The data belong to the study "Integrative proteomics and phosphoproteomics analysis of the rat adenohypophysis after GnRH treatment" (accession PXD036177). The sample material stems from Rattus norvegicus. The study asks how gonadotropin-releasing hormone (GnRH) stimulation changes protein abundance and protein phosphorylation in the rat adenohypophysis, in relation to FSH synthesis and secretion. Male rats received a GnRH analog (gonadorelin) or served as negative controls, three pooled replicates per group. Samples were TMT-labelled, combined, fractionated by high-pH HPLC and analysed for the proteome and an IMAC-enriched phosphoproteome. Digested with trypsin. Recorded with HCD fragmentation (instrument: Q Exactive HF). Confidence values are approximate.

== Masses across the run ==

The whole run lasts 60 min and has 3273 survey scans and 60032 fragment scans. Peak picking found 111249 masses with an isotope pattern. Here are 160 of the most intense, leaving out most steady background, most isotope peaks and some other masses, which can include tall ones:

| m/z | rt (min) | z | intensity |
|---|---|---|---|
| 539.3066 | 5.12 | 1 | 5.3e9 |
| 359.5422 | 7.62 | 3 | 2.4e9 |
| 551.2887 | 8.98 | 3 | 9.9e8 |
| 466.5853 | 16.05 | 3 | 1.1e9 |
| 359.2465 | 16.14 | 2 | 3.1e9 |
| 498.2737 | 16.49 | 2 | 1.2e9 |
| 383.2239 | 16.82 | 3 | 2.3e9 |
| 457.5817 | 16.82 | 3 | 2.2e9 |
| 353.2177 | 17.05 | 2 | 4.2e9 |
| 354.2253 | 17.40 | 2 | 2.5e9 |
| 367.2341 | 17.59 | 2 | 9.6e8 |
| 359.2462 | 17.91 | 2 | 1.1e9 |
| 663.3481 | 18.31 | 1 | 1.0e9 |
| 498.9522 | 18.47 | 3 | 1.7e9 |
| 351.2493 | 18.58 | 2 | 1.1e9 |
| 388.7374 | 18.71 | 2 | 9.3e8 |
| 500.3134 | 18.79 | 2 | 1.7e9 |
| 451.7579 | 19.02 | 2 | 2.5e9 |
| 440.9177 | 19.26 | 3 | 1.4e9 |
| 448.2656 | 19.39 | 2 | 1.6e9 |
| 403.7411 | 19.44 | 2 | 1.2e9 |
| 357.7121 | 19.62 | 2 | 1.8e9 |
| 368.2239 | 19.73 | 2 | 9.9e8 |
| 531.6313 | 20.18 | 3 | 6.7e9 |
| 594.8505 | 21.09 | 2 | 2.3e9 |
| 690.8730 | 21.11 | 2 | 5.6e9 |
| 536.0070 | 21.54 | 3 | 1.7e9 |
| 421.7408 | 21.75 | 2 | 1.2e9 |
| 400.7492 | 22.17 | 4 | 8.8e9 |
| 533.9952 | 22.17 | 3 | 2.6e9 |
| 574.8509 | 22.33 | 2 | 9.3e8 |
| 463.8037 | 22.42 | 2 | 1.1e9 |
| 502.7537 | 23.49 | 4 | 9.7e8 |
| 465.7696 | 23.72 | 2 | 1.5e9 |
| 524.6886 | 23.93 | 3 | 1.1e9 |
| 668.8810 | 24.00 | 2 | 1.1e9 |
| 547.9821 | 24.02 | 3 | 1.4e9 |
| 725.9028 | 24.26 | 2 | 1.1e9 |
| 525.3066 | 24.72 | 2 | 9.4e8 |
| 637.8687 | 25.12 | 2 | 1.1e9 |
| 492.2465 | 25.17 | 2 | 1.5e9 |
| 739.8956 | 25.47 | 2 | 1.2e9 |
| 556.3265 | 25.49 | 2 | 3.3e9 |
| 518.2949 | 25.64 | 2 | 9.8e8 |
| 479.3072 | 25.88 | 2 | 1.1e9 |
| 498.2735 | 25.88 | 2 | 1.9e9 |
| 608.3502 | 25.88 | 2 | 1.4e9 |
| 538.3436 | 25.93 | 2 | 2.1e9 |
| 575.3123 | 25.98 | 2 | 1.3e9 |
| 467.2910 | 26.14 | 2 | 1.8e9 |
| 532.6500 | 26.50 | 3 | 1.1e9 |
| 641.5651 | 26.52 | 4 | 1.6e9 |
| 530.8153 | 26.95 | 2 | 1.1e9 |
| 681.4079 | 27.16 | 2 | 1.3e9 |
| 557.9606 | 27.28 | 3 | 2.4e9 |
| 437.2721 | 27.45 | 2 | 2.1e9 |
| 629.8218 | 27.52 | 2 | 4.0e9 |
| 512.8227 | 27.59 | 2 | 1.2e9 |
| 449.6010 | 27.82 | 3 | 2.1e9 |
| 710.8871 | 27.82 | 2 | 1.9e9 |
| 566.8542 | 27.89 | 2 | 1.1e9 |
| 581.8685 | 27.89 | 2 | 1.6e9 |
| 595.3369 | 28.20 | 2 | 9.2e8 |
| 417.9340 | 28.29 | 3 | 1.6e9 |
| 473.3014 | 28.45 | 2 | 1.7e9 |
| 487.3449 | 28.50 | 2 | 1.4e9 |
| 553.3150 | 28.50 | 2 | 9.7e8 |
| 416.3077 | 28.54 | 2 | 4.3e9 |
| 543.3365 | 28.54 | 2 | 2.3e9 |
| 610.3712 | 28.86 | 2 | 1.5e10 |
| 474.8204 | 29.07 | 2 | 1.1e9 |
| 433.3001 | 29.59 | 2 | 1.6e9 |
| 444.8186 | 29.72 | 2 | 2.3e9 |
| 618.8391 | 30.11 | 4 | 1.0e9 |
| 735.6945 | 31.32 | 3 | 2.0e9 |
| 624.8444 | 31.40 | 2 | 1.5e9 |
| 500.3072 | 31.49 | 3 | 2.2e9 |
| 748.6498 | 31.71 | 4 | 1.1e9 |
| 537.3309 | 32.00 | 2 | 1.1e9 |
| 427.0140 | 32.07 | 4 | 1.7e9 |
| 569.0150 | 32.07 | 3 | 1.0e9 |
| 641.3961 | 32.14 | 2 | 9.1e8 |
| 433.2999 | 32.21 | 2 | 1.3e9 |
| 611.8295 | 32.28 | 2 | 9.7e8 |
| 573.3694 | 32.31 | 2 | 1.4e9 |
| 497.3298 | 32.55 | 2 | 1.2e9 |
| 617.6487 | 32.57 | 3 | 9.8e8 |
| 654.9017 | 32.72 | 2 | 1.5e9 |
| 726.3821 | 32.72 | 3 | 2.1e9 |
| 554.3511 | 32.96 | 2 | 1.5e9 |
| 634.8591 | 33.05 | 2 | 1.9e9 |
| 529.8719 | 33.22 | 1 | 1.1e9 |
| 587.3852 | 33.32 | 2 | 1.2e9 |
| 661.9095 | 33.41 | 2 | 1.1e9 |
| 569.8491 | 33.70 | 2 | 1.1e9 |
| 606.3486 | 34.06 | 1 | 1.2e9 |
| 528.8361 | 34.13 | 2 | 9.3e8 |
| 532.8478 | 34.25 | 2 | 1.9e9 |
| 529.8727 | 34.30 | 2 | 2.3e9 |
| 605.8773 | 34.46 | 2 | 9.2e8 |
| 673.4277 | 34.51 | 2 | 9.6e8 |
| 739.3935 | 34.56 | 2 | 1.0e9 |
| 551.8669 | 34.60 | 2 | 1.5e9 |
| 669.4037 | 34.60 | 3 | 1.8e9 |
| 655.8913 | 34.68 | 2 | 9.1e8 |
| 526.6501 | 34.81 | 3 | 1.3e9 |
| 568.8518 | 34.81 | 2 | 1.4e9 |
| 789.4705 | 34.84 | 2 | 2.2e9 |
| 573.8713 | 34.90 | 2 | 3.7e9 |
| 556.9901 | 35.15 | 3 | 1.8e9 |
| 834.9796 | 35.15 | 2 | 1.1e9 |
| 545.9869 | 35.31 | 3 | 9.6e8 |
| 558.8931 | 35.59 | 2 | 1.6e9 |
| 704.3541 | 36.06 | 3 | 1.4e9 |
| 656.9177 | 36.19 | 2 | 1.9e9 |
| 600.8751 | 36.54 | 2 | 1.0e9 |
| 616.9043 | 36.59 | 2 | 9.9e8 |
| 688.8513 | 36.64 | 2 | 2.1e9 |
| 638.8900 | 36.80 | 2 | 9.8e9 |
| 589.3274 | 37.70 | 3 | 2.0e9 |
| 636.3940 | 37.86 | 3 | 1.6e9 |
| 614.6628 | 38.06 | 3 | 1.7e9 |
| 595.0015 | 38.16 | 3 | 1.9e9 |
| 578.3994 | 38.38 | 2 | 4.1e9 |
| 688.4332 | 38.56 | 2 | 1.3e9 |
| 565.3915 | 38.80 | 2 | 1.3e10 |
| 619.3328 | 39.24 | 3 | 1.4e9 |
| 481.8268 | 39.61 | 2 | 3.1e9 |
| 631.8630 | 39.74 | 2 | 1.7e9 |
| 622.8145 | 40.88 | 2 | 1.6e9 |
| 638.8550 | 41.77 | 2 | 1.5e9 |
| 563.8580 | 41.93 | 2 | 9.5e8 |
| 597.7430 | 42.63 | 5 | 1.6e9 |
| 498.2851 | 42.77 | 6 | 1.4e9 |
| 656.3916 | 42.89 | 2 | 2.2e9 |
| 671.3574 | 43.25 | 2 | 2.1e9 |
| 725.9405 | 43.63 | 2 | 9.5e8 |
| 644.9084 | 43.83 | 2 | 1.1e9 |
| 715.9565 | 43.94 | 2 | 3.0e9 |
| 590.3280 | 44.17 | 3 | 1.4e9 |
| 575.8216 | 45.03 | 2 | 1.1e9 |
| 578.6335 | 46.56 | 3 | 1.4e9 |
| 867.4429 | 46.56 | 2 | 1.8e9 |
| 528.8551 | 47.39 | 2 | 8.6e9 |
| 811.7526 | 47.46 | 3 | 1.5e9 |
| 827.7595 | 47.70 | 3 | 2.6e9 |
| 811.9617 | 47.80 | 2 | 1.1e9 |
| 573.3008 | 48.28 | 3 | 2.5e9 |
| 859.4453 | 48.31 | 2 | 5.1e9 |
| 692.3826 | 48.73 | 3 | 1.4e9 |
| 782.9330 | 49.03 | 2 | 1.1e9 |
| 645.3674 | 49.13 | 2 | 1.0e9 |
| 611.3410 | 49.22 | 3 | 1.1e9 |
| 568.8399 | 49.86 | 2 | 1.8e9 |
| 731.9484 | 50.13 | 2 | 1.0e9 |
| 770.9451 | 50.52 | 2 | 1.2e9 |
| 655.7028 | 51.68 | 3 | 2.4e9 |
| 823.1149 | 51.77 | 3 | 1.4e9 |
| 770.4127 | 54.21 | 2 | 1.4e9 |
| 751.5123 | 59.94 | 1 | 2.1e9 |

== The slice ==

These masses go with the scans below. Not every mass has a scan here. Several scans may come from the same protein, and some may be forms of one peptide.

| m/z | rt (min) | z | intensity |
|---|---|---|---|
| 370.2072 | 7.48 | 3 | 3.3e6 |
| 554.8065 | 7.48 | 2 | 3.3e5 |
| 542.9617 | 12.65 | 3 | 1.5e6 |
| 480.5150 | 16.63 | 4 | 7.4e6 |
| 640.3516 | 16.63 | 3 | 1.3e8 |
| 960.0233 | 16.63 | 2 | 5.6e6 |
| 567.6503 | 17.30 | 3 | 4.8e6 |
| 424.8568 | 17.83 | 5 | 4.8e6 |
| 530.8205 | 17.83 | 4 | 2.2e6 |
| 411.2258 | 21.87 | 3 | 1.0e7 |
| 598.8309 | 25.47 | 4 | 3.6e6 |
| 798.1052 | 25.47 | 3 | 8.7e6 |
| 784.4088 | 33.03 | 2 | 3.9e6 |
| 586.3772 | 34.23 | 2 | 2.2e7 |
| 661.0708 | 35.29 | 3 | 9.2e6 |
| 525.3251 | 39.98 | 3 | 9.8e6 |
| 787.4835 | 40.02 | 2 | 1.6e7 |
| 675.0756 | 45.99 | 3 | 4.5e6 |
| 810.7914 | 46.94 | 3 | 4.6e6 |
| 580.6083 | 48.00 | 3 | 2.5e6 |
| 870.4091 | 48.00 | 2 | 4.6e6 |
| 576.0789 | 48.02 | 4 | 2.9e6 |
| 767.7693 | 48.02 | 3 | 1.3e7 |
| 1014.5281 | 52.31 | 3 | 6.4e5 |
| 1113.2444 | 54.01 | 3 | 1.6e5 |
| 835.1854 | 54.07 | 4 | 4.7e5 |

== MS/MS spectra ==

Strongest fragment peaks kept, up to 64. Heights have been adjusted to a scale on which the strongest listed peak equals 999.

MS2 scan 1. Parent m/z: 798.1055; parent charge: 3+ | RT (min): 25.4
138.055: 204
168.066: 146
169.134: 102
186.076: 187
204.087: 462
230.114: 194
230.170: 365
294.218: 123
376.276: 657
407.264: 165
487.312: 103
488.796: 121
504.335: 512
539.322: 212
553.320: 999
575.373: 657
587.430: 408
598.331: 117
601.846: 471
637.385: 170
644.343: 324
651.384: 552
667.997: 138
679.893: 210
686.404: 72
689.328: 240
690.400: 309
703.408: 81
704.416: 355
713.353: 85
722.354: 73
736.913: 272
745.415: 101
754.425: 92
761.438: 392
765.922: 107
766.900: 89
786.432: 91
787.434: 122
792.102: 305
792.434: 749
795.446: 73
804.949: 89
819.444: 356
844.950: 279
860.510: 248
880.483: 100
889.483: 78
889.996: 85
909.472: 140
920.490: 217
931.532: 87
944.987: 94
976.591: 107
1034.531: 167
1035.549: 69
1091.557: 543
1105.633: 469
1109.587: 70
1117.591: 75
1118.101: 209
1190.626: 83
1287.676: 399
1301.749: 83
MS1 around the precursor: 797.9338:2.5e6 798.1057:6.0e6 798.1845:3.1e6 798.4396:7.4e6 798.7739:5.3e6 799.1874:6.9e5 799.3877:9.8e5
Candidates, best first:
- (+229.16)-K(+229.16)PEYEPVGNTDEAQK(+229.16), 0.99
From: ADP-ribosylation factor GTPase-activating protein 3 (Arfgap3, Q4KLN7)
Matched peaks:
ion	m/z
b5++	553.320
precursor-NH3+++	792.434
y3	575.373
y1	376.276
b7++	651.384
y8	1091.557
y2	504.335
b6++	601.846
b5	1105.633
b1	587.430
y10	1287.676
intact tag	230.170
y5	819.444
y4	704.416
y10++	644.343
precursor-H2O+++	792.102
b11++	844.950
b9++	736.913
y6	920.490
b8++	679.893
y7	1034.531
b3++	407.264
b12++	909.472
b1++	294.218
b10++	787.434
b4++	488.796
b4	976.591
y2-NH3	487.312
b13++	944.987
y9	1190.626
b7	1301.749
y4-H2O	686.404

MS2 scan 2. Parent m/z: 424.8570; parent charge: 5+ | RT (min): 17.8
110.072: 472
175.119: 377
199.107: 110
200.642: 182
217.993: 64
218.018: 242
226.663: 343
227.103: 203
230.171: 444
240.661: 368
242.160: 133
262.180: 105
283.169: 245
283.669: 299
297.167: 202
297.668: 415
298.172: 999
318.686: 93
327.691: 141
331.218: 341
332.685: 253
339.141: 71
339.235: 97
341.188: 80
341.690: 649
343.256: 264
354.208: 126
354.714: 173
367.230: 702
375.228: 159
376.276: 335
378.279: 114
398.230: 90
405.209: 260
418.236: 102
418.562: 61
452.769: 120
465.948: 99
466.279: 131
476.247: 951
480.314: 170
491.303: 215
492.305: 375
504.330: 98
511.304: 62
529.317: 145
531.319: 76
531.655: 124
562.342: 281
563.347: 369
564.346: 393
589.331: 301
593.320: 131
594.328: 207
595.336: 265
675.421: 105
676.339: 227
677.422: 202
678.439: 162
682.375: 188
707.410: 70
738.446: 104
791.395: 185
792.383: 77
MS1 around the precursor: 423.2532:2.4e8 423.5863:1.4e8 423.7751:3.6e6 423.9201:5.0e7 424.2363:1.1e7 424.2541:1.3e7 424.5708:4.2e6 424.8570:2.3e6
Candidates, best first:
- (+229.16)-TPTPVHYK(+229.16)PHGAK(+229.16), 0.90
From: Large ribosomal subunit protein bL28m (Mrpl28, A0A8I6AFT9)
Matched peaks:
ion	m/z
imm H	110.072
intact tag	230.171
b1	331.218
y1	376.276
b3	529.317
y8+++ isotope	466.279
y10+++ isotope	531.655
y5	738.446
y8+++	465.948
y3	504.330
y10+++	531.319
b3-H2O	511.304

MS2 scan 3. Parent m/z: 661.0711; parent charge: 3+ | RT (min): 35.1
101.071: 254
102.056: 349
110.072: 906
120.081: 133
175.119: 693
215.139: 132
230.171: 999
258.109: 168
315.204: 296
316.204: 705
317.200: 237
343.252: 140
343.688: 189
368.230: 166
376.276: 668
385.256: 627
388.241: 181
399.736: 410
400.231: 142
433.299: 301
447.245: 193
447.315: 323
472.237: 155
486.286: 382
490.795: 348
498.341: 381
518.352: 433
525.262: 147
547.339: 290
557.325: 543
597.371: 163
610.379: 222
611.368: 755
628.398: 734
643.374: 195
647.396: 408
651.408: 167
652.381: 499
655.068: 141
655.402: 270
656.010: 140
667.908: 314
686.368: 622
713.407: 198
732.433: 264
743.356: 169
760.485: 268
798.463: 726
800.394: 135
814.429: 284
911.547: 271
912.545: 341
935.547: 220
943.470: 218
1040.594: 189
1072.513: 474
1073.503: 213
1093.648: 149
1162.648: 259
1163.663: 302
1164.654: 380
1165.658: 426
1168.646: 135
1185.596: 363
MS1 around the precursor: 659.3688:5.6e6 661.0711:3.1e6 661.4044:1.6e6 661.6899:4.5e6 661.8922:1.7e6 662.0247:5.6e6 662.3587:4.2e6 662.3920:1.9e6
Candidates, best first:
- (+229.16)-K(+229.16)YTELQLEAAK(+229.16), 0.99
From: RNA binding motif protein 26 (Rbm26, D3ZRC3)
Matched peaks:
ion	m/z
intact tag	230.171
b6++	611.368
y1	376.276
y8-NH3++	557.325
y3	518.352
y4	647.396
imm E	102.056
b4++	490.795
y2	447.315
b7++	667.908
b5++	547.339
precursor-NH3+++	655.402
y5	760.485
b8++	732.433
imm Q	101.071
precursor-H2O+++	655.068
Looks chimeric with: (+229.16)-AGGAAEQEELHYIPIR, 3+, precursor 661.69. Ions: y1 175.119, y3 385.256, b4 486.286, y4 498.341, b6 686.368, y6 798.463, b7 814.429, y7 911.547, b8 943.470, y8 1040.594, b9 1072.513, b10 1185.596

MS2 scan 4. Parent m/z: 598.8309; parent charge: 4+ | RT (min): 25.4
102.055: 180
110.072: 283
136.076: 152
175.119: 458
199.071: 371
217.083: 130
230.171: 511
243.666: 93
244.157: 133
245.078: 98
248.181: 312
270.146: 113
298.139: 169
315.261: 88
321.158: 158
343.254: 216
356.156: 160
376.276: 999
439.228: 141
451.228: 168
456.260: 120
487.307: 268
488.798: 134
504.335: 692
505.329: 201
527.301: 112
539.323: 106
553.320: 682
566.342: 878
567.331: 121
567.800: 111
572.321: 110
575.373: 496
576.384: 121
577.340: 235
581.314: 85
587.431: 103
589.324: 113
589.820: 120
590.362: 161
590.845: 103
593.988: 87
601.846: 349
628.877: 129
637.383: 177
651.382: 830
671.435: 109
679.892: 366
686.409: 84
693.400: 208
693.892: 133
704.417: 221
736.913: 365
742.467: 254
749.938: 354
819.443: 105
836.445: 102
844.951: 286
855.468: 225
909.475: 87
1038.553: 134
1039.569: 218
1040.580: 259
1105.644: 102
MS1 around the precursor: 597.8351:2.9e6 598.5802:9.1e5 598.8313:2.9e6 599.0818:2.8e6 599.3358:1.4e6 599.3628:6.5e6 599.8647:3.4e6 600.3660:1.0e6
Same neutral mass as scan 1, at another charge and at about the same time. Shared peaks include scan 1's b9++, b11++, b12++, y1, y2, y3, y4 and y5.
Candidates, best first:
- (+229.16)-K(+229.16)PEYEPVGNTDEAQK(+229.16), 0.99
From: ADP-ribosylation factor GTPase-activating protein 3 (Arfgap3, Q4KLN7)
Matched peaks:
ion	m/z
y1	376.276
b7++	651.382
y2	504.335
b5++	553.320
intact tag	230.171
y3	575.373
internal TD-H2O	199.071
b8++	679.892
b9++	736.913
b6++	601.846
b11++	844.951
y2-NH3	487.307
y4	704.417
imm E	102.055
imm Y	136.076
b4++	488.798
y2-NH3++	244.157
internal TD	217.083
y5	819.443
b1	587.431
b11-NH3++	836.445
internal DE	245.078
b12++	909.475
y4-H2O	686.409
Looks chimeric with: (+229.16)-LTVQAPPSR, 2+, precursor 599.36. Ions: y1 175.119, y4 456.260, b4 671.435, b5 742.467, y8 855.468

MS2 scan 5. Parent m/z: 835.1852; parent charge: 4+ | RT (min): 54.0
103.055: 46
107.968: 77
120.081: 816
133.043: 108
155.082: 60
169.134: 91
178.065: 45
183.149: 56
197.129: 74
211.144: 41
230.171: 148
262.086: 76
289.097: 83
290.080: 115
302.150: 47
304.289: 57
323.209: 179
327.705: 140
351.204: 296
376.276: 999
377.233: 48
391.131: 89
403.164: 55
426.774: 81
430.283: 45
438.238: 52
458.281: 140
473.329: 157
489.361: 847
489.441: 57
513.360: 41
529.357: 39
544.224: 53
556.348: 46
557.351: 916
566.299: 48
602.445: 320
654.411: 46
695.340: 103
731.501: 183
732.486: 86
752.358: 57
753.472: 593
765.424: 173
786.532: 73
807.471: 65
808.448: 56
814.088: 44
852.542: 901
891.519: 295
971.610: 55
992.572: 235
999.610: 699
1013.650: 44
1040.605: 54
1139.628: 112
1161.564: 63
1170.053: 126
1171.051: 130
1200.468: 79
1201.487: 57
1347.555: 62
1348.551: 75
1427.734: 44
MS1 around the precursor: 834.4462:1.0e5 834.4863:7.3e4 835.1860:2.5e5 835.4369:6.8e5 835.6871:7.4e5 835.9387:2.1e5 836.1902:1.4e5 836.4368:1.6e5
Candidates, best first:
- (+229.16)-DLVPVVFPGPVSQEGC(+57.02)C(+57.02)QFTC(+57.02)ELLK(+229.16), 0.99
From: MAD2L1 binding protein (Mad2l1bp, A6JIT6)
Matched peaks:
ion	m/z
y1	376.276
b3	557.351
b6	852.542
y2	489.361
imm F	120.081
b7	999.610
b5	753.472
y3	602.445
internal PGPV	351.204
y5	891.519
y6	992.572
intact tag	230.171
b2	458.281
y18++	1170.053
internal C(+57.02)E	290.080
y7	1139.628
imm C(cam)	133.043
internal VP-CO	169.134
internal TC(+57.02)E	391.131
internal C(+57.02)Q	289.097
internal TC(+57.02)	262.086
internal VP	197.129
internal PG	155.082
internal C(+57.02)EL	403.164
a7	971.610
internal PGPVS	438.238
internal FPG	302.150
b4	654.411
a2	430.283
y9	1427.734
a3	529.357

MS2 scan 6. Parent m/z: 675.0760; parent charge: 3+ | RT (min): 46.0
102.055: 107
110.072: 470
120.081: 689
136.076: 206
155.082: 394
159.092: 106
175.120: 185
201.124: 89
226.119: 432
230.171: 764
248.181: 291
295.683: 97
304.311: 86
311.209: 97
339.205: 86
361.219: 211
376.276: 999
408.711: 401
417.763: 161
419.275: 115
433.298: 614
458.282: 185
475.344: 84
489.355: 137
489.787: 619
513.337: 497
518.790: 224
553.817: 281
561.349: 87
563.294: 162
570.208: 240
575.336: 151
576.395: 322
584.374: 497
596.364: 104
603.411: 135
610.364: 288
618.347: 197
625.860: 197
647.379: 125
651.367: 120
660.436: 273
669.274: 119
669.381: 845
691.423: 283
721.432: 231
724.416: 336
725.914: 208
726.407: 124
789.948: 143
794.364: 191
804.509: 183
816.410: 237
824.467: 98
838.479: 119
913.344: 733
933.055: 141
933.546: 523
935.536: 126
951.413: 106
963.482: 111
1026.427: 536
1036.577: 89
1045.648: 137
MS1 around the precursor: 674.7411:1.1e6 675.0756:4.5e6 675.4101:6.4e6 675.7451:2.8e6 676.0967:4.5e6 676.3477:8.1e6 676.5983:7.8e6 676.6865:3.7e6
Candidates, best first:
- (+229.16)-FEK(+229.16)DQIIDSLK(+229.16), 0.99
From: SCY1-like protein 2 (Scyl2, A0A0G2JVC2)
Matched peaks:
ion	m/z
y1	376.276
intact tag	230.171
imm F	120.081
b4++	489.787
b8++	724.416
y3	576.395
b6++	610.364
y4	691.423
b5++	553.817
y5	804.509
y2	489.355
y7	1045.648
imm E	102.055
b10++	824.467

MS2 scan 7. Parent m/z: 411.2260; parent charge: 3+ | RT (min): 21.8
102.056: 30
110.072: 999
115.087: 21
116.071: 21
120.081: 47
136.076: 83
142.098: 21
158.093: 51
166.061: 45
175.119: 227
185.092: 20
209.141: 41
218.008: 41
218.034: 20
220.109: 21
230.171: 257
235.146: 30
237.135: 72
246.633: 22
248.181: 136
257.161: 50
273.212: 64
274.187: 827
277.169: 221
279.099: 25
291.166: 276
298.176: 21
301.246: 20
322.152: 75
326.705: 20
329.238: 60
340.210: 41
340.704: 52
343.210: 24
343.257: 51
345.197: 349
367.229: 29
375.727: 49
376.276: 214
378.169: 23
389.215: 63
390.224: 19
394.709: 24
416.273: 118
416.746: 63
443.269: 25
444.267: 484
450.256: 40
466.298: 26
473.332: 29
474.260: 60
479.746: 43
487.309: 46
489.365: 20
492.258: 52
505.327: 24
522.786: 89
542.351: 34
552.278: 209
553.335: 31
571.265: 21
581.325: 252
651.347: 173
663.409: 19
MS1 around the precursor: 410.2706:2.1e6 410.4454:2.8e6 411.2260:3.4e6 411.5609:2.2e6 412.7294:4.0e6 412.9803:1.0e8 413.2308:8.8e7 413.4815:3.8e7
Candidates, best first:
- (+229.16)-DVHVYDVR, 0.99
From: WD repeat-containing protein 76 (Wdr76, A0ABK0L1C9)
Matched peaks:
ion	m/z
imm H	110.072
y2	274.187
b2	444.267
b1	345.197
b3++	291.166
intact tag	230.171
b3	581.325
y1	175.119
y4	552.278
y5	651.347
a2	416.273
imm Y	136.076
internal VH	237.135
y3	389.215
b4++	340.704
y1-NH3	158.093
y2-NH3	257.161
b6++	479.746
internal VH-CO	209.141
a3	553.335
internal YD	279.099
y6++	394.709
internal VYD	378.169

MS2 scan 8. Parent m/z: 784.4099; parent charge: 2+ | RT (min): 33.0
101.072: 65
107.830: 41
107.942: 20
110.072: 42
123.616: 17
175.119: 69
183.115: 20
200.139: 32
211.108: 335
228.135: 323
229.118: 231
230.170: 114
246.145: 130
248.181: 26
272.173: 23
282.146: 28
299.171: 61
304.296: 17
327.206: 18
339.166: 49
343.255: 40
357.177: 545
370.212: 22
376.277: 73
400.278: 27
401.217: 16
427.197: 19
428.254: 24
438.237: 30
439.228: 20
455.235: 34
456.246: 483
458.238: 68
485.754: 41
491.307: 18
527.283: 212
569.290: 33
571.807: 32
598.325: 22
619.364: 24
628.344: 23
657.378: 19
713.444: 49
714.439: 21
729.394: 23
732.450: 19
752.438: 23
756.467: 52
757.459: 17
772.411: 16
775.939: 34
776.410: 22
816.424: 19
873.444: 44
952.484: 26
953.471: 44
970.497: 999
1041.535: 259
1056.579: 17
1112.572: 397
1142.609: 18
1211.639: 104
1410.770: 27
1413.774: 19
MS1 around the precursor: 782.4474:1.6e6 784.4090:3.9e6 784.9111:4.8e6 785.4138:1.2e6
Candidates, best first:
- (+42.01)-SVQVAAPGSTGLGPER, 0.99
From: Kinesin light chain 3 (Klc3, Q68G30)
Matched peaks:
ion	m/z
y10	970.497
b3	357.177
b4	456.246
y12	1112.572
b2-H2O	211.108
internal VQ	228.135
y11	1041.535
b2	229.118
b5	527.283
y13	1211.639
y1	175.119
y4	458.238
imm Q	101.072
internal QVA	299.171
b3-H2O	339.166
y10-NH3	953.471
y9	873.444
y10++	485.754
internal VQ-CO	200.139
b4-H2O	438.237
y10-H2O	952.484
a4	428.254
y7	729.394
y6	628.344
internal QVAA	370.212
b6	598.325
y8	816.424
internal VQV	327.206
y3	401.217

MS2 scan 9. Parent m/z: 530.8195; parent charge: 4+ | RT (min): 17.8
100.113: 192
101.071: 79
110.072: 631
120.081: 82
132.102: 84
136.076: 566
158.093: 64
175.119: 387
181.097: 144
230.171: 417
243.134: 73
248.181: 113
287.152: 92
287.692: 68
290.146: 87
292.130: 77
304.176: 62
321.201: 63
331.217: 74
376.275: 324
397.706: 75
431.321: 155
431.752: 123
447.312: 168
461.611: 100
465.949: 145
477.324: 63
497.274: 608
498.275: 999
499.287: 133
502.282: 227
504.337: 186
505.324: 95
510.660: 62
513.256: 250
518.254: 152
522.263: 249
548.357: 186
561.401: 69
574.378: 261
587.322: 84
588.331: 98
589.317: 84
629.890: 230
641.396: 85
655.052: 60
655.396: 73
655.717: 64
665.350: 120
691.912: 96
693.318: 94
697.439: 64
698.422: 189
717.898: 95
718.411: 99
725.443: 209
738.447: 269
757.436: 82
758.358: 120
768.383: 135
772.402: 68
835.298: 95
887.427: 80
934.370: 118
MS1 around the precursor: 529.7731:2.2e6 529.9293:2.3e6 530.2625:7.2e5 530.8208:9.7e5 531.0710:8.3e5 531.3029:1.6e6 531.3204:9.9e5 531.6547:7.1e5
The same neutral mass as scan 2, at another charge and at about the same time. The peaks in common include that scan's b1, y1, y3, y5 and y8+++.
Candidates, best first:
- (+229.16)-TPTPVHYK(+229.16)PHGAK(+229.16), 0.99
From: Large ribosomal subunit protein bL28m (Mrpl28, A0A8I6AFT9)
Matched peaks:
ion	m/z
imm H	110.072
imm Y	136.076
intact tag	230.171
y1	376.275
y5	738.447
y7++	629.890
b5	725.443
y8++	698.422
y6++	548.357
y3	504.337
y2	447.312
y8+++	465.949
b6++	431.752
b8+++	461.611
b8++	691.912
y4	641.396
b1	331.217
y4++	321.201

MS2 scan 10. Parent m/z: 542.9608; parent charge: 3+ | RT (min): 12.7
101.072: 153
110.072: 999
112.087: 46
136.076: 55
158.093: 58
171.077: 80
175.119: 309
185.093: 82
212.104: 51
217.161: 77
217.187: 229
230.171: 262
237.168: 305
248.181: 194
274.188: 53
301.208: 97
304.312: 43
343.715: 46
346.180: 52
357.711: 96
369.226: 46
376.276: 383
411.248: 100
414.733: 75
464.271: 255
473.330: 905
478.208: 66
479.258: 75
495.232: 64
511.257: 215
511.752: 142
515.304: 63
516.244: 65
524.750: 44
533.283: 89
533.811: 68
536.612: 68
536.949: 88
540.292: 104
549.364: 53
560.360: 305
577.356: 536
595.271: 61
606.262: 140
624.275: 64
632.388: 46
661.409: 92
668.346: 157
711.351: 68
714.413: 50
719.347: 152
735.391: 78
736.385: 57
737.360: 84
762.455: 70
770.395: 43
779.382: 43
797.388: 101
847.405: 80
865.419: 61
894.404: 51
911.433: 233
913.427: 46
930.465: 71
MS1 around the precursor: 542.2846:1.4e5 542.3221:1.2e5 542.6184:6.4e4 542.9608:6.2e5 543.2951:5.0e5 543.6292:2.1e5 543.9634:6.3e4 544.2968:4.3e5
Candidates, best first:
- EGATHQLQTTSPK(+229.16), 0.99
From: RNA binding motif protein 26 (Rbm26, D3ZRC3)
Matched peaks:
ion	m/z
imm H	110.072
y2	473.330
y1	376.276
y2++	237.168
y3	560.360
intact tag	230.171
imm Q	101.072
b7-H2O	719.347
b6-H2O	606.262
y4	661.409
b7	737.360
internal SP	185.093
b8-H2O	847.405
y5	762.455
b5-H2O	478.208
b6	624.275
b8	865.419

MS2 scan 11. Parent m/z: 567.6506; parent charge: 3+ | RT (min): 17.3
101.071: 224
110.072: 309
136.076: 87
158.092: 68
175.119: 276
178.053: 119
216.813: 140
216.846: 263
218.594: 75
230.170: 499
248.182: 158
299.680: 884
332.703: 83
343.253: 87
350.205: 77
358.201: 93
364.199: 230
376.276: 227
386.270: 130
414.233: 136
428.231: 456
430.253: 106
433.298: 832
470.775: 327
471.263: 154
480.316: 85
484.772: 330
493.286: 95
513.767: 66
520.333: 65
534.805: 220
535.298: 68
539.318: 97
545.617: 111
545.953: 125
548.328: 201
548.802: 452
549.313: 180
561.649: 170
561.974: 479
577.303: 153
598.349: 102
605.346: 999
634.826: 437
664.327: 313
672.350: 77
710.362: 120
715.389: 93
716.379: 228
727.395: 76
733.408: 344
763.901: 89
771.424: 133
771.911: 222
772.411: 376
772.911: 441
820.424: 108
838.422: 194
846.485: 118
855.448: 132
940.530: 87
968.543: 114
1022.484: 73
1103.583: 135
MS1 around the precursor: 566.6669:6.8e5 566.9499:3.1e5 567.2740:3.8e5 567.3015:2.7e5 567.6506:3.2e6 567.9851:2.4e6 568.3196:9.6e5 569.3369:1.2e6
Candidates, best first:
- (+229.16)-RPDQ(+0.98)QLQGDGK(+229.16), 0.99
From: SERPINE1 mRNA-binding protein 1 (Serbp1, Q6AXS5)
Matched peaks:
ion	m/z
y4	605.346
b3++	299.680
y2	433.298
intact tag	230.170
precursor-NH3+++	561.974
b5++	428.231
b7++	548.802
b9++	634.826
y5	733.408
b6++	484.772
b4++	364.199
y5-NH3	716.379
y1	376.276
imm Q	101.071
y3	548.328
b5-NH3	838.422
precursor-H2O+++	561.649
b8++	577.303
y8	1103.583
b5	855.448
b1	386.270
b4-NH3	710.362
y6	846.485
b6	968.543
b3	598.349
y5-H2O++	358.201
y5-H2O	715.389
b4	727.395

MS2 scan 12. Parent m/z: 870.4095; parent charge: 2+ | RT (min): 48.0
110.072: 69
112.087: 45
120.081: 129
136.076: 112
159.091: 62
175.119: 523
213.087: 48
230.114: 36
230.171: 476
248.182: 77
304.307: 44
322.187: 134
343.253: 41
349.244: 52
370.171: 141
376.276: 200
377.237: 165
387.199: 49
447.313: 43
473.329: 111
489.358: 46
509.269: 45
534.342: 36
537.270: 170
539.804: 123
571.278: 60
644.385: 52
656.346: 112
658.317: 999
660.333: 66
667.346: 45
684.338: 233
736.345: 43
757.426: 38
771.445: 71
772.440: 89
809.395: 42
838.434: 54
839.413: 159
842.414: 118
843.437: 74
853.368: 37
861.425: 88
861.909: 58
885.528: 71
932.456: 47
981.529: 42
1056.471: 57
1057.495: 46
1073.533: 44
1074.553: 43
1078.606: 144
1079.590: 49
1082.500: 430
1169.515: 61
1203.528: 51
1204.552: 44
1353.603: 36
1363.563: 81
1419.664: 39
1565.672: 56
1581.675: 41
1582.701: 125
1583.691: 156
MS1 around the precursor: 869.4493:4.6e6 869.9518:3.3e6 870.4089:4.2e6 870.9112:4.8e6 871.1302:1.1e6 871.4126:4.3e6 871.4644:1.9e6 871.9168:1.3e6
Candidates, best first:
- (+229.16)-FC(+57.02)FWPDSPSPDR, 0.99
From: Zc3hc1 protein (Zc3hc1, B2RYM6)
Matched peaks:
ion	m/z
y6	658.317
y1	175.119
intact tag	230.171
b6	1082.500
b3	684.338
b2	537.270
b1	377.237
y3-NH3	370.171
imm F	120.081
a3	656.346
y11	1363.563
imm W	159.091
b7	1169.515
y5	571.278
precursor-NH3++	861.909
y9	1056.471
b11	1565.672
a1	349.244
y10	1203.528
y3	387.199
internal PD	213.087
a2	509.269
imm R-NH3	112.087
y8-NH3	853.368
b9	1353.603

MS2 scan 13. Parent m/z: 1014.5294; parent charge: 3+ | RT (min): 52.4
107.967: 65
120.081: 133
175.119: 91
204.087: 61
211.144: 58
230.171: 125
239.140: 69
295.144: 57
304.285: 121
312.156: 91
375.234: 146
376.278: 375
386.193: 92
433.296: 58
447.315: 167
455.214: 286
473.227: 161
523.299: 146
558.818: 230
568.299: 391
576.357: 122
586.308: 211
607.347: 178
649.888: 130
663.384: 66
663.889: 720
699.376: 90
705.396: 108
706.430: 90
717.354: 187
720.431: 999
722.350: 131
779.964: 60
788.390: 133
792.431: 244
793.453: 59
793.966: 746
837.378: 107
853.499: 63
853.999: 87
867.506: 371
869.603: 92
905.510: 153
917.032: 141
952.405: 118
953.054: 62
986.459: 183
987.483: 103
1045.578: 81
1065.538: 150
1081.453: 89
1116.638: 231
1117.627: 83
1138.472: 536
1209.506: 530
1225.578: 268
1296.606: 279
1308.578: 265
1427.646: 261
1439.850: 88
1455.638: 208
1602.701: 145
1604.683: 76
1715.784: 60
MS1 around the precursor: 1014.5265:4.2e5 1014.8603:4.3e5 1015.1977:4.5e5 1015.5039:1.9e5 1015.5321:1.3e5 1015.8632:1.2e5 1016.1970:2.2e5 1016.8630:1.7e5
Candidates, best first:
- (+229.16)-AK(+229.16)EEEAPLLFFVAGEDDMTDSLR, 0.99
From: Nucleoredoxin (Nxn, A0A8I6A4C2)
Matched peaks:
ion	m/z
b9++	720.431
b10++	793.966
b8++	663.889
y10	1138.472
y11	1209.506
b11++	867.506
y12	1308.578
b6	1116.638
b6++	558.818
y13	1455.638
b7++	607.347
y4-NH3	473.227
b5++	523.299
y3	375.234
y14	1602.701
b12++	917.032
imm F	120.081
y6	722.350
intact tag	230.171
y8	952.405
y7	837.378
y1	175.119
y9	1081.453
b9	1439.850
b5	1045.578
y15	1715.784
internal PL	211.144
internal FF	295.144

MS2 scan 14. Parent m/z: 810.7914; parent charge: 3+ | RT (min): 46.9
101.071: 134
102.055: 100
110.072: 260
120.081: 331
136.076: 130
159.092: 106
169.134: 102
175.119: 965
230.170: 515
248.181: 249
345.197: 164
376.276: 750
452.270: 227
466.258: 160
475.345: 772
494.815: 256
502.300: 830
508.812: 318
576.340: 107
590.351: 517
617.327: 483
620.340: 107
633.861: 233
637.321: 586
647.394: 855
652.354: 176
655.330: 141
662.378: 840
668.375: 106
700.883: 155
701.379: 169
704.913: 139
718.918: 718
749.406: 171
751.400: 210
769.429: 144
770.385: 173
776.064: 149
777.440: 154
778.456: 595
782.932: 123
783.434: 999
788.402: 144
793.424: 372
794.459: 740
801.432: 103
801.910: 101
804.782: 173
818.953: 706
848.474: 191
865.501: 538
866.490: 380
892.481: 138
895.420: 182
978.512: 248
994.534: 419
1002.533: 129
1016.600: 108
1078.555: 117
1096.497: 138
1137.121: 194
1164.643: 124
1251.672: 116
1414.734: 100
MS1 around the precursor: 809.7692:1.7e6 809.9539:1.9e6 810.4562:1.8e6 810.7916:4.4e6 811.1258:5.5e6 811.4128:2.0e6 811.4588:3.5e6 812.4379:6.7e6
Candidates, best first:
- (+229.16)-DK(+229.16)NSIYSGLEAFGDVK(+229.16), 0.99
From: Hydroxymethylglutaryl-CoA synthase, cytoplasmic (Hmgcs1, P17425)
Matched peaks:
ion	m/z
b10++	783.434
y4	647.394
b8++	662.378
y2	475.345
y1	376.276
y5	794.459
b9++	718.918
b11++	818.953
y6	865.501
b6++	590.351
intact tag	230.170
y10-H2O++	617.327
y7	994.534
imm F	120.081
b5++	508.812
b14++	978.512
b7++	633.861
b4++	452.270
y6-NH3	848.474
precursor-H2O+++	804.782
b1	345.197
y5-NH3	777.440
b12++	892.481
imm Y	136.076
y9	1164.643
y10	1251.672
b5	1016.600
y11	1414.734
imm E	102.055

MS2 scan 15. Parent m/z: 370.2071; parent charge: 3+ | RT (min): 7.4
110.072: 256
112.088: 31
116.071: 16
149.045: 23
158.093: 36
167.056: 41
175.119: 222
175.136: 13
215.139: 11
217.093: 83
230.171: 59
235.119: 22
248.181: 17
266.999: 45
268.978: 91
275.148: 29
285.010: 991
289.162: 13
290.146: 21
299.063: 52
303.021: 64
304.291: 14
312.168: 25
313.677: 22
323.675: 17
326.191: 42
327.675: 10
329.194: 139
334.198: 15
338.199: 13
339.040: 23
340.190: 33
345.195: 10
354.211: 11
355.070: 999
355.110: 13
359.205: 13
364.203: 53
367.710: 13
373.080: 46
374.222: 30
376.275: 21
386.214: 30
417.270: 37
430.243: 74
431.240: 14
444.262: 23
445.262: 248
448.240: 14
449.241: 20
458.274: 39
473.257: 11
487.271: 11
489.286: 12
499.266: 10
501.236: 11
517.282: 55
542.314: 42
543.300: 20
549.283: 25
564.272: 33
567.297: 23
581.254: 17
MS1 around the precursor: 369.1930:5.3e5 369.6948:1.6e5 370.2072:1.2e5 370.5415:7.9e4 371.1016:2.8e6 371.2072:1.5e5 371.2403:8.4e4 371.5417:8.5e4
Candidates, best first:
- (+229.16)-SGAPHTPGR, 0.99
From: Cell death-inducing p53-target protein 1 (Cdip1, Q5U2U6)
Matched peaks:
ion	m/z
imm H	110.072
b3	445.262
y1	175.119
y3	329.194
y4	430.243
intact tag	230.171
precursor-H2O+++	364.203
b4	542.314
a3	417.270
y1-NH3	158.093
b5++	340.190
imm R-NH3	112.088
b2	374.222
y5-H2O++	275.148
y3-NH3	312.168
y5	567.297
y6-H2O++	323.675

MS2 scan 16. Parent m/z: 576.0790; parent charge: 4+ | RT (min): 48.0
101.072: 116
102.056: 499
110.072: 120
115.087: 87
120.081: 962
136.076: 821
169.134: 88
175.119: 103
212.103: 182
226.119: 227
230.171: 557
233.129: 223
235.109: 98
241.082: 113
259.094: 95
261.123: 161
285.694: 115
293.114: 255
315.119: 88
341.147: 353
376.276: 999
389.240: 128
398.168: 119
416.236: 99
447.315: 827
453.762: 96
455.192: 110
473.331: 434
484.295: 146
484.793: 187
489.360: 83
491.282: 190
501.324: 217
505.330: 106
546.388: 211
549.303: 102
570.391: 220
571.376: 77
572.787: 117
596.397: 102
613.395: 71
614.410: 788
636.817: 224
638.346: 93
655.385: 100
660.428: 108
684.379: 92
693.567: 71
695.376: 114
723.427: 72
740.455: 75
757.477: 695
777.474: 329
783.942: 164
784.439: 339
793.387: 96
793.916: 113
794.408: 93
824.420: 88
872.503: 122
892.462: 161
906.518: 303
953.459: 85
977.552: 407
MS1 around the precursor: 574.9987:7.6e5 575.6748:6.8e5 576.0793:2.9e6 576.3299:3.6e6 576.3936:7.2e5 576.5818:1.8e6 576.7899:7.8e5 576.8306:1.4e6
Candidates, best first:
- (+229.16)-ALSIYEALGGPQDPNVAK(+229.16), 0.99
From: Kinesin light chain 3 (Klc3, Q68G30)
Matched peaks:
ion	m/z
y1	376.276
y2	447.315
imm Y	136.076
b4	614.410
y5	757.477
intact tag	230.171
imm E	102.056
a3	473.331
b7	977.552
internal PQD	341.147
b5	777.474
b6	906.518
internal YE	293.114
internal PQ	226.119
b3	501.324
y3	546.388
internal PN	212.103
y6	872.503
internal GPQD	398.168
imm Q	101.072
internal QDPN	455.192
y4	660.428
b4-H2O	596.397
y8++	549.303
y5-NH3	740.455

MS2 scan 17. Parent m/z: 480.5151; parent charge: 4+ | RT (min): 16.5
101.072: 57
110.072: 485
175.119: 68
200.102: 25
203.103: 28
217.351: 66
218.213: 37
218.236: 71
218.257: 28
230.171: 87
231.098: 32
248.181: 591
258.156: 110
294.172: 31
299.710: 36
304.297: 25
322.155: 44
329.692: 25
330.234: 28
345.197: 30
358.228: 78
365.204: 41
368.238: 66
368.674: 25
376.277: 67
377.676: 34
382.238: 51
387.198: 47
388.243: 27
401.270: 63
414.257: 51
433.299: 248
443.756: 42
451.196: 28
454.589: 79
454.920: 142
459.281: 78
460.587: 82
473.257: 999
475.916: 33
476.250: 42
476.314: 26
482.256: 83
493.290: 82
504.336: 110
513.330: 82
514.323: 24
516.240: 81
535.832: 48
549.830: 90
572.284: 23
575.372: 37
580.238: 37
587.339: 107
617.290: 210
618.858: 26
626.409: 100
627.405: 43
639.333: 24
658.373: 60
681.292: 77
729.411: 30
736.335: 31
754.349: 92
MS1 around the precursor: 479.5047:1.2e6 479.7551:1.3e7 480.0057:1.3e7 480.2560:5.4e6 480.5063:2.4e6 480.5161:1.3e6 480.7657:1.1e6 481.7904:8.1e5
Candidates, best first:
- (+229.16)-SAAQAAAQTNSNAAGK(+229.16), 0.90
From: SERPINE1 mRNA-binding protein 1 (Serbp1, Q6AXS5)
Matched peaks:
ion	m/z
y2	433.299
y3	504.336
b4	587.339
intact tag	230.171
b3	459.281
y1	376.277
b5	658.373
imm Q	101.072
y4	575.372
b6	729.411
b2	388.243

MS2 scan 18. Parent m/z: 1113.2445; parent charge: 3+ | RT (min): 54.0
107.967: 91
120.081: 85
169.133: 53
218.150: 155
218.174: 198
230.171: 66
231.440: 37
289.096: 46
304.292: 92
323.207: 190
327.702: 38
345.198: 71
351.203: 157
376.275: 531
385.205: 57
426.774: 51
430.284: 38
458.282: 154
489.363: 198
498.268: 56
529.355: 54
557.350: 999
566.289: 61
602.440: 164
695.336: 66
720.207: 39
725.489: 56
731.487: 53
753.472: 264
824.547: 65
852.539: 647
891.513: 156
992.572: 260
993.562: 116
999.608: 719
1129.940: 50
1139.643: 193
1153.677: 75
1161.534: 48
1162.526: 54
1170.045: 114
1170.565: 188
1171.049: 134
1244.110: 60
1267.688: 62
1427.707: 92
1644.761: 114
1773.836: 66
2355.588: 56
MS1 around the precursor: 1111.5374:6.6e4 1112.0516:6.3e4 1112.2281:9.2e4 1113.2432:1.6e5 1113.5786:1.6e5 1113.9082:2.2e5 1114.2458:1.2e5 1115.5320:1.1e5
The same neutral mass as scan 5, in a different charge state and at about the same time. Recurring here: scan 5's y1, y2, y3, y5, y6, y7, y9 and y18++.
Candidates, best first:
- (+229.16)-DLVPVVFPGPVSQEGC(+57.02)C(+57.02)QFTC(+57.02)ELLK(+229.16), 0.99
From: MAD2L1 binding protein (Mad2l1bp, A6JIT6)
Matched peaks:
ion	m/z
b3	557.350
b7	999.608
b6	852.539
y1	376.275
b5	753.472
y6	992.572
y2	489.363
y7	1139.643
y3	602.440
internal PGPV	351.203
y5	891.513
b2	458.282
y11	1644.761
y18++	1170.045
y9	1427.707
imm F	120.081
b9	1153.677
b1	345.198
y12	1773.836
intact tag	230.171
a6	824.547
y8	1267.688
internal PGPVSQ	566.289
a3	529.355
y4	731.487
y18-NH3++	1161.534
internal C(+57.02)Q	289.096
a2	430.284

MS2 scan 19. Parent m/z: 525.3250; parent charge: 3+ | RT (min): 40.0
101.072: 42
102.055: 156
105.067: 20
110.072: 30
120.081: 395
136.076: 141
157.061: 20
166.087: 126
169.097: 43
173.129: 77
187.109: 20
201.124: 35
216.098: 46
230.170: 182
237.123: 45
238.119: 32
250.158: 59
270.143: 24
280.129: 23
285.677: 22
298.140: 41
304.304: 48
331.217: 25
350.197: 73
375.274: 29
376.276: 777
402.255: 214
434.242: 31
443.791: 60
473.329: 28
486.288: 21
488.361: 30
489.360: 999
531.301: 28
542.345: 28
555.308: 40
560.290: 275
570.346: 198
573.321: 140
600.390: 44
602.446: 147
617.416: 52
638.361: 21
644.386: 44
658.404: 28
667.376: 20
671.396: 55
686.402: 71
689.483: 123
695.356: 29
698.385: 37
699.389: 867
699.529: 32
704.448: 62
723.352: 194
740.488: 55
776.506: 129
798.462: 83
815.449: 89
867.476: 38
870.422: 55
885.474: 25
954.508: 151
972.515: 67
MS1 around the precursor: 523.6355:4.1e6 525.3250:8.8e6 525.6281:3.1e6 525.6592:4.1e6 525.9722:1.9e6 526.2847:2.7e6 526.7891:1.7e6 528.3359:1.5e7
Candidates, best first:
- (+229.16)-TAPAEVSSIIK(+229.16), 0.99
From: ADP-ribosylation factor GTPase-activating protein 3 (Arfgap3, Q4KLN7)
Matched peaks:
ion	m/z
y2	489.360
b5	699.389
y1	376.276
b2	402.255
b4	570.346
intact tag	230.170
imm E	102.055
b8-H2O	954.508
y3	602.446
y5	776.506
y4	689.483
b6	798.462
internal SI-CO	173.129
b8	972.515
a5	671.396
internal AP	169.097
internal PAE	298.140
b7-H2O	867.476
internal SI	201.124
b1	331.217
internal PAE-H2O	280.129
internal VS	187.109

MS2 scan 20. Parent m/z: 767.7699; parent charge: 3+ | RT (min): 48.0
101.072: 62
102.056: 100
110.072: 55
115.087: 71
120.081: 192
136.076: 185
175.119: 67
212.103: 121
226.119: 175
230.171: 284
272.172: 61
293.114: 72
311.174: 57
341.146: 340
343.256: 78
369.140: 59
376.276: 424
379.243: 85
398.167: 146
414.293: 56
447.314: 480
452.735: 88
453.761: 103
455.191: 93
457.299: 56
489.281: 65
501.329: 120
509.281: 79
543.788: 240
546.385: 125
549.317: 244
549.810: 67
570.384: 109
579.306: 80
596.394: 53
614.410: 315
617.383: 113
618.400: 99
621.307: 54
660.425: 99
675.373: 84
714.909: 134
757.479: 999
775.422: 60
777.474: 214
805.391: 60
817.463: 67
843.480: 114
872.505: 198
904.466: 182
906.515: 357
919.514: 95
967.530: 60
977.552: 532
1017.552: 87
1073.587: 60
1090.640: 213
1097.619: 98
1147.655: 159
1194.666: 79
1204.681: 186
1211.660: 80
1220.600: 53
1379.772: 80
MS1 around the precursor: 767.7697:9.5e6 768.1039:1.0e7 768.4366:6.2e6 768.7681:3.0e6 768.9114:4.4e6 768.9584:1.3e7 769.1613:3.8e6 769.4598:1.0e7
The same neutral mass as scan 16, at another charge and at about the same time. The peaks in common include scan 16's b7, y1, y2, y3, y4, y5, y6 and y8++.
Candidates, best first:
- (+229.16)-ALSIYEALGGPQDPNVAK(+229.16), 0.99
From: Kinesin light chain 3 (Klc3, Q68G30)
Matched peaks:
ion	m/z
y5	757.479
b7	977.552
y2	447.314
y1	376.276
b6	906.515
internal PQD	341.146
b4	614.410
intact tag	230.171
y8++	549.317
b5	777.474
b8	1090.640
y6	872.505
b10	1204.681
imm Y	136.076
internal PQ	226.119
b9	1147.655
internal GPQD	398.167
y3	546.385
internal PN	212.103
b3	501.329
imm E	102.056
y4	660.425
y8	1097.619
internal QDPN	455.191
y5++	379.243
y10	1211.660
internal YE	293.114
imm Q	101.072
internal PNV	311.174
b2	414.293
b4-H2O	596.394

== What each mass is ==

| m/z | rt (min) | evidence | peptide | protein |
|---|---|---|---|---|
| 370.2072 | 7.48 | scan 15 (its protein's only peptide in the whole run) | (+229.16)-SGAPHTPGR | Cdip1 (rests on one peptide) |
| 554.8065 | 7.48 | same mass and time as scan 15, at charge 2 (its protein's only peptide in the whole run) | (+229.16)-SGAPHTPGR | Cdip1 (rests on one peptide) |
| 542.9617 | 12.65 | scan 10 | EGATHQLQTTSPK(+229.16) | Rbm26 |
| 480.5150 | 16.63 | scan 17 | (+229.16)-SAAQAAAQTNSNAAGK(+229.16) | Serbp1 |
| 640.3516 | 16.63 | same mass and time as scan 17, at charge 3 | (+229.16)-SAAQAAAQTNSNAAGK(+229.16) | Serbp1 |
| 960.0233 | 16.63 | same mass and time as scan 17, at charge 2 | (+229.16)-SAAQAAAQTNSNAAGK(+229.16) | Serbp1 |
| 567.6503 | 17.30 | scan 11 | (+229.16)-RPDQ(+0.98)QLQGDGK(+229.16) | Serbp1 |
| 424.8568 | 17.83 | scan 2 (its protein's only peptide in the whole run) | (+229.16)-TPTPVHYK(+229.16)PHGAK(+229.16) | Mrpl28 (rests on one peptide) |
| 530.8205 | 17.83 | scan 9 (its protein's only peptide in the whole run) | (+229.16)-TPTPVHYK(+229.16)PHGAK(+229.16) | Mrpl28 (rests on one peptide) |
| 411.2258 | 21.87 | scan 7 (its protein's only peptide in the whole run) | (+229.16)-DVHVYDVR | Wdr76 (rests on one peptide) |
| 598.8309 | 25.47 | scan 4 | (+229.16)-K(+229.16)PEYEPVGNTDEAQK(+229.16) | Arfgap3 |
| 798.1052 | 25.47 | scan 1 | (+229.16)-K(+229.16)PEYEPVGNTDEAQK(+229.16) | Arfgap3 |
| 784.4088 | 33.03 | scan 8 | (+42.01)-SVQVAAPGSTGLGPER | Klc3 |
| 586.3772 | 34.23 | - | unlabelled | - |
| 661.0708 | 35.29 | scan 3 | (+229.16)-K(+229.16)YTELQLEAAK(+229.16) | Rbm26 |
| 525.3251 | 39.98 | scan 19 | (+229.16)-TAPAEVSSIIK(+229.16) | Arfgap3 |
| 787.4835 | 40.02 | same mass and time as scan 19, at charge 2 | (+229.16)-TAPAEVSSIIK(+229.16) | Arfgap3 |
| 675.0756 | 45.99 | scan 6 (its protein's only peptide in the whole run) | (+229.16)-FEK(+229.16)DQIIDSLK(+229.16) | Scyl2 (rests on one peptide) |
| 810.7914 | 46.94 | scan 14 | (+229.16)-DK(+229.16)NSIYSGLEAFGDVK(+229.16) | Hmgcs1 |
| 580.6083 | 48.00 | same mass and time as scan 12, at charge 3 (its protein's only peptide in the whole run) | (+229.16)-FC(+57.02)FWPDSPSPDR | Zc3hc1 (rests on one peptide) |
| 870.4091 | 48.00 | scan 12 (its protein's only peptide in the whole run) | (+229.16)-FC(+57.02)FWPDSPSPDR | Zc3hc1 (rests on one peptide) |
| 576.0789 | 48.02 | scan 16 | (+229.16)-ALSIYEALGGPQDPNVAK(+229.16) | Klc3 |
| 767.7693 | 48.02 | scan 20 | (+229.16)-ALSIYEALGGPQDPNVAK(+229.16) | Klc3 |
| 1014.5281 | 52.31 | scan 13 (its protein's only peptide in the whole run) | (+229.16)-AK(+229.16)EEEAPLLFFVAGEDDMTDSLR | Nxn (rests on one peptide) |
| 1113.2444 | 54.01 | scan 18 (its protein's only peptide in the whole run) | (+229.16)-DLVPVVFPGPVSQEGC(+57.02)C(+57.02)QFTC(+57.02)ELLK(+229.16) | Mad2l1bp (rests on one peptide) |
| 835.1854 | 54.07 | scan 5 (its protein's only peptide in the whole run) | (+229.16)-DLVPVVFPGPVSQEGC(+57.02)C(+57.02)QFTC(+57.02)ELLK(+229.16) | Mad2l1bp (rests on one peptide) |

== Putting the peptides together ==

- Scans 1, 4 and 19: 2 peptides of ADP-ribosylation factor GTPase-activating protein 3 (Arfgap3, Q4KLN7). These scans cover residues 206-216 and 414-428 of its 525 residues.
- Scans 3 and 10: 2 peptides of RNA binding motif protein 26 (Rbm26, D3ZRC3). These scans cover residues 616-628 and 847-857 of its 1017 residues.
- Scans 8, 16 and 20: 2 peptides of Kinesin light chain 3 (Klc3, Q68G30). These scans cover residues 2-17 and 359-376 of its 505 residues.
- Scans 11 and 17: 2 peptides of SERPINE1 mRNA-binding protein 1 (Serbp1, Q6AXS5). These scans cover residues 53-68 and 112-122 of its 407 residues.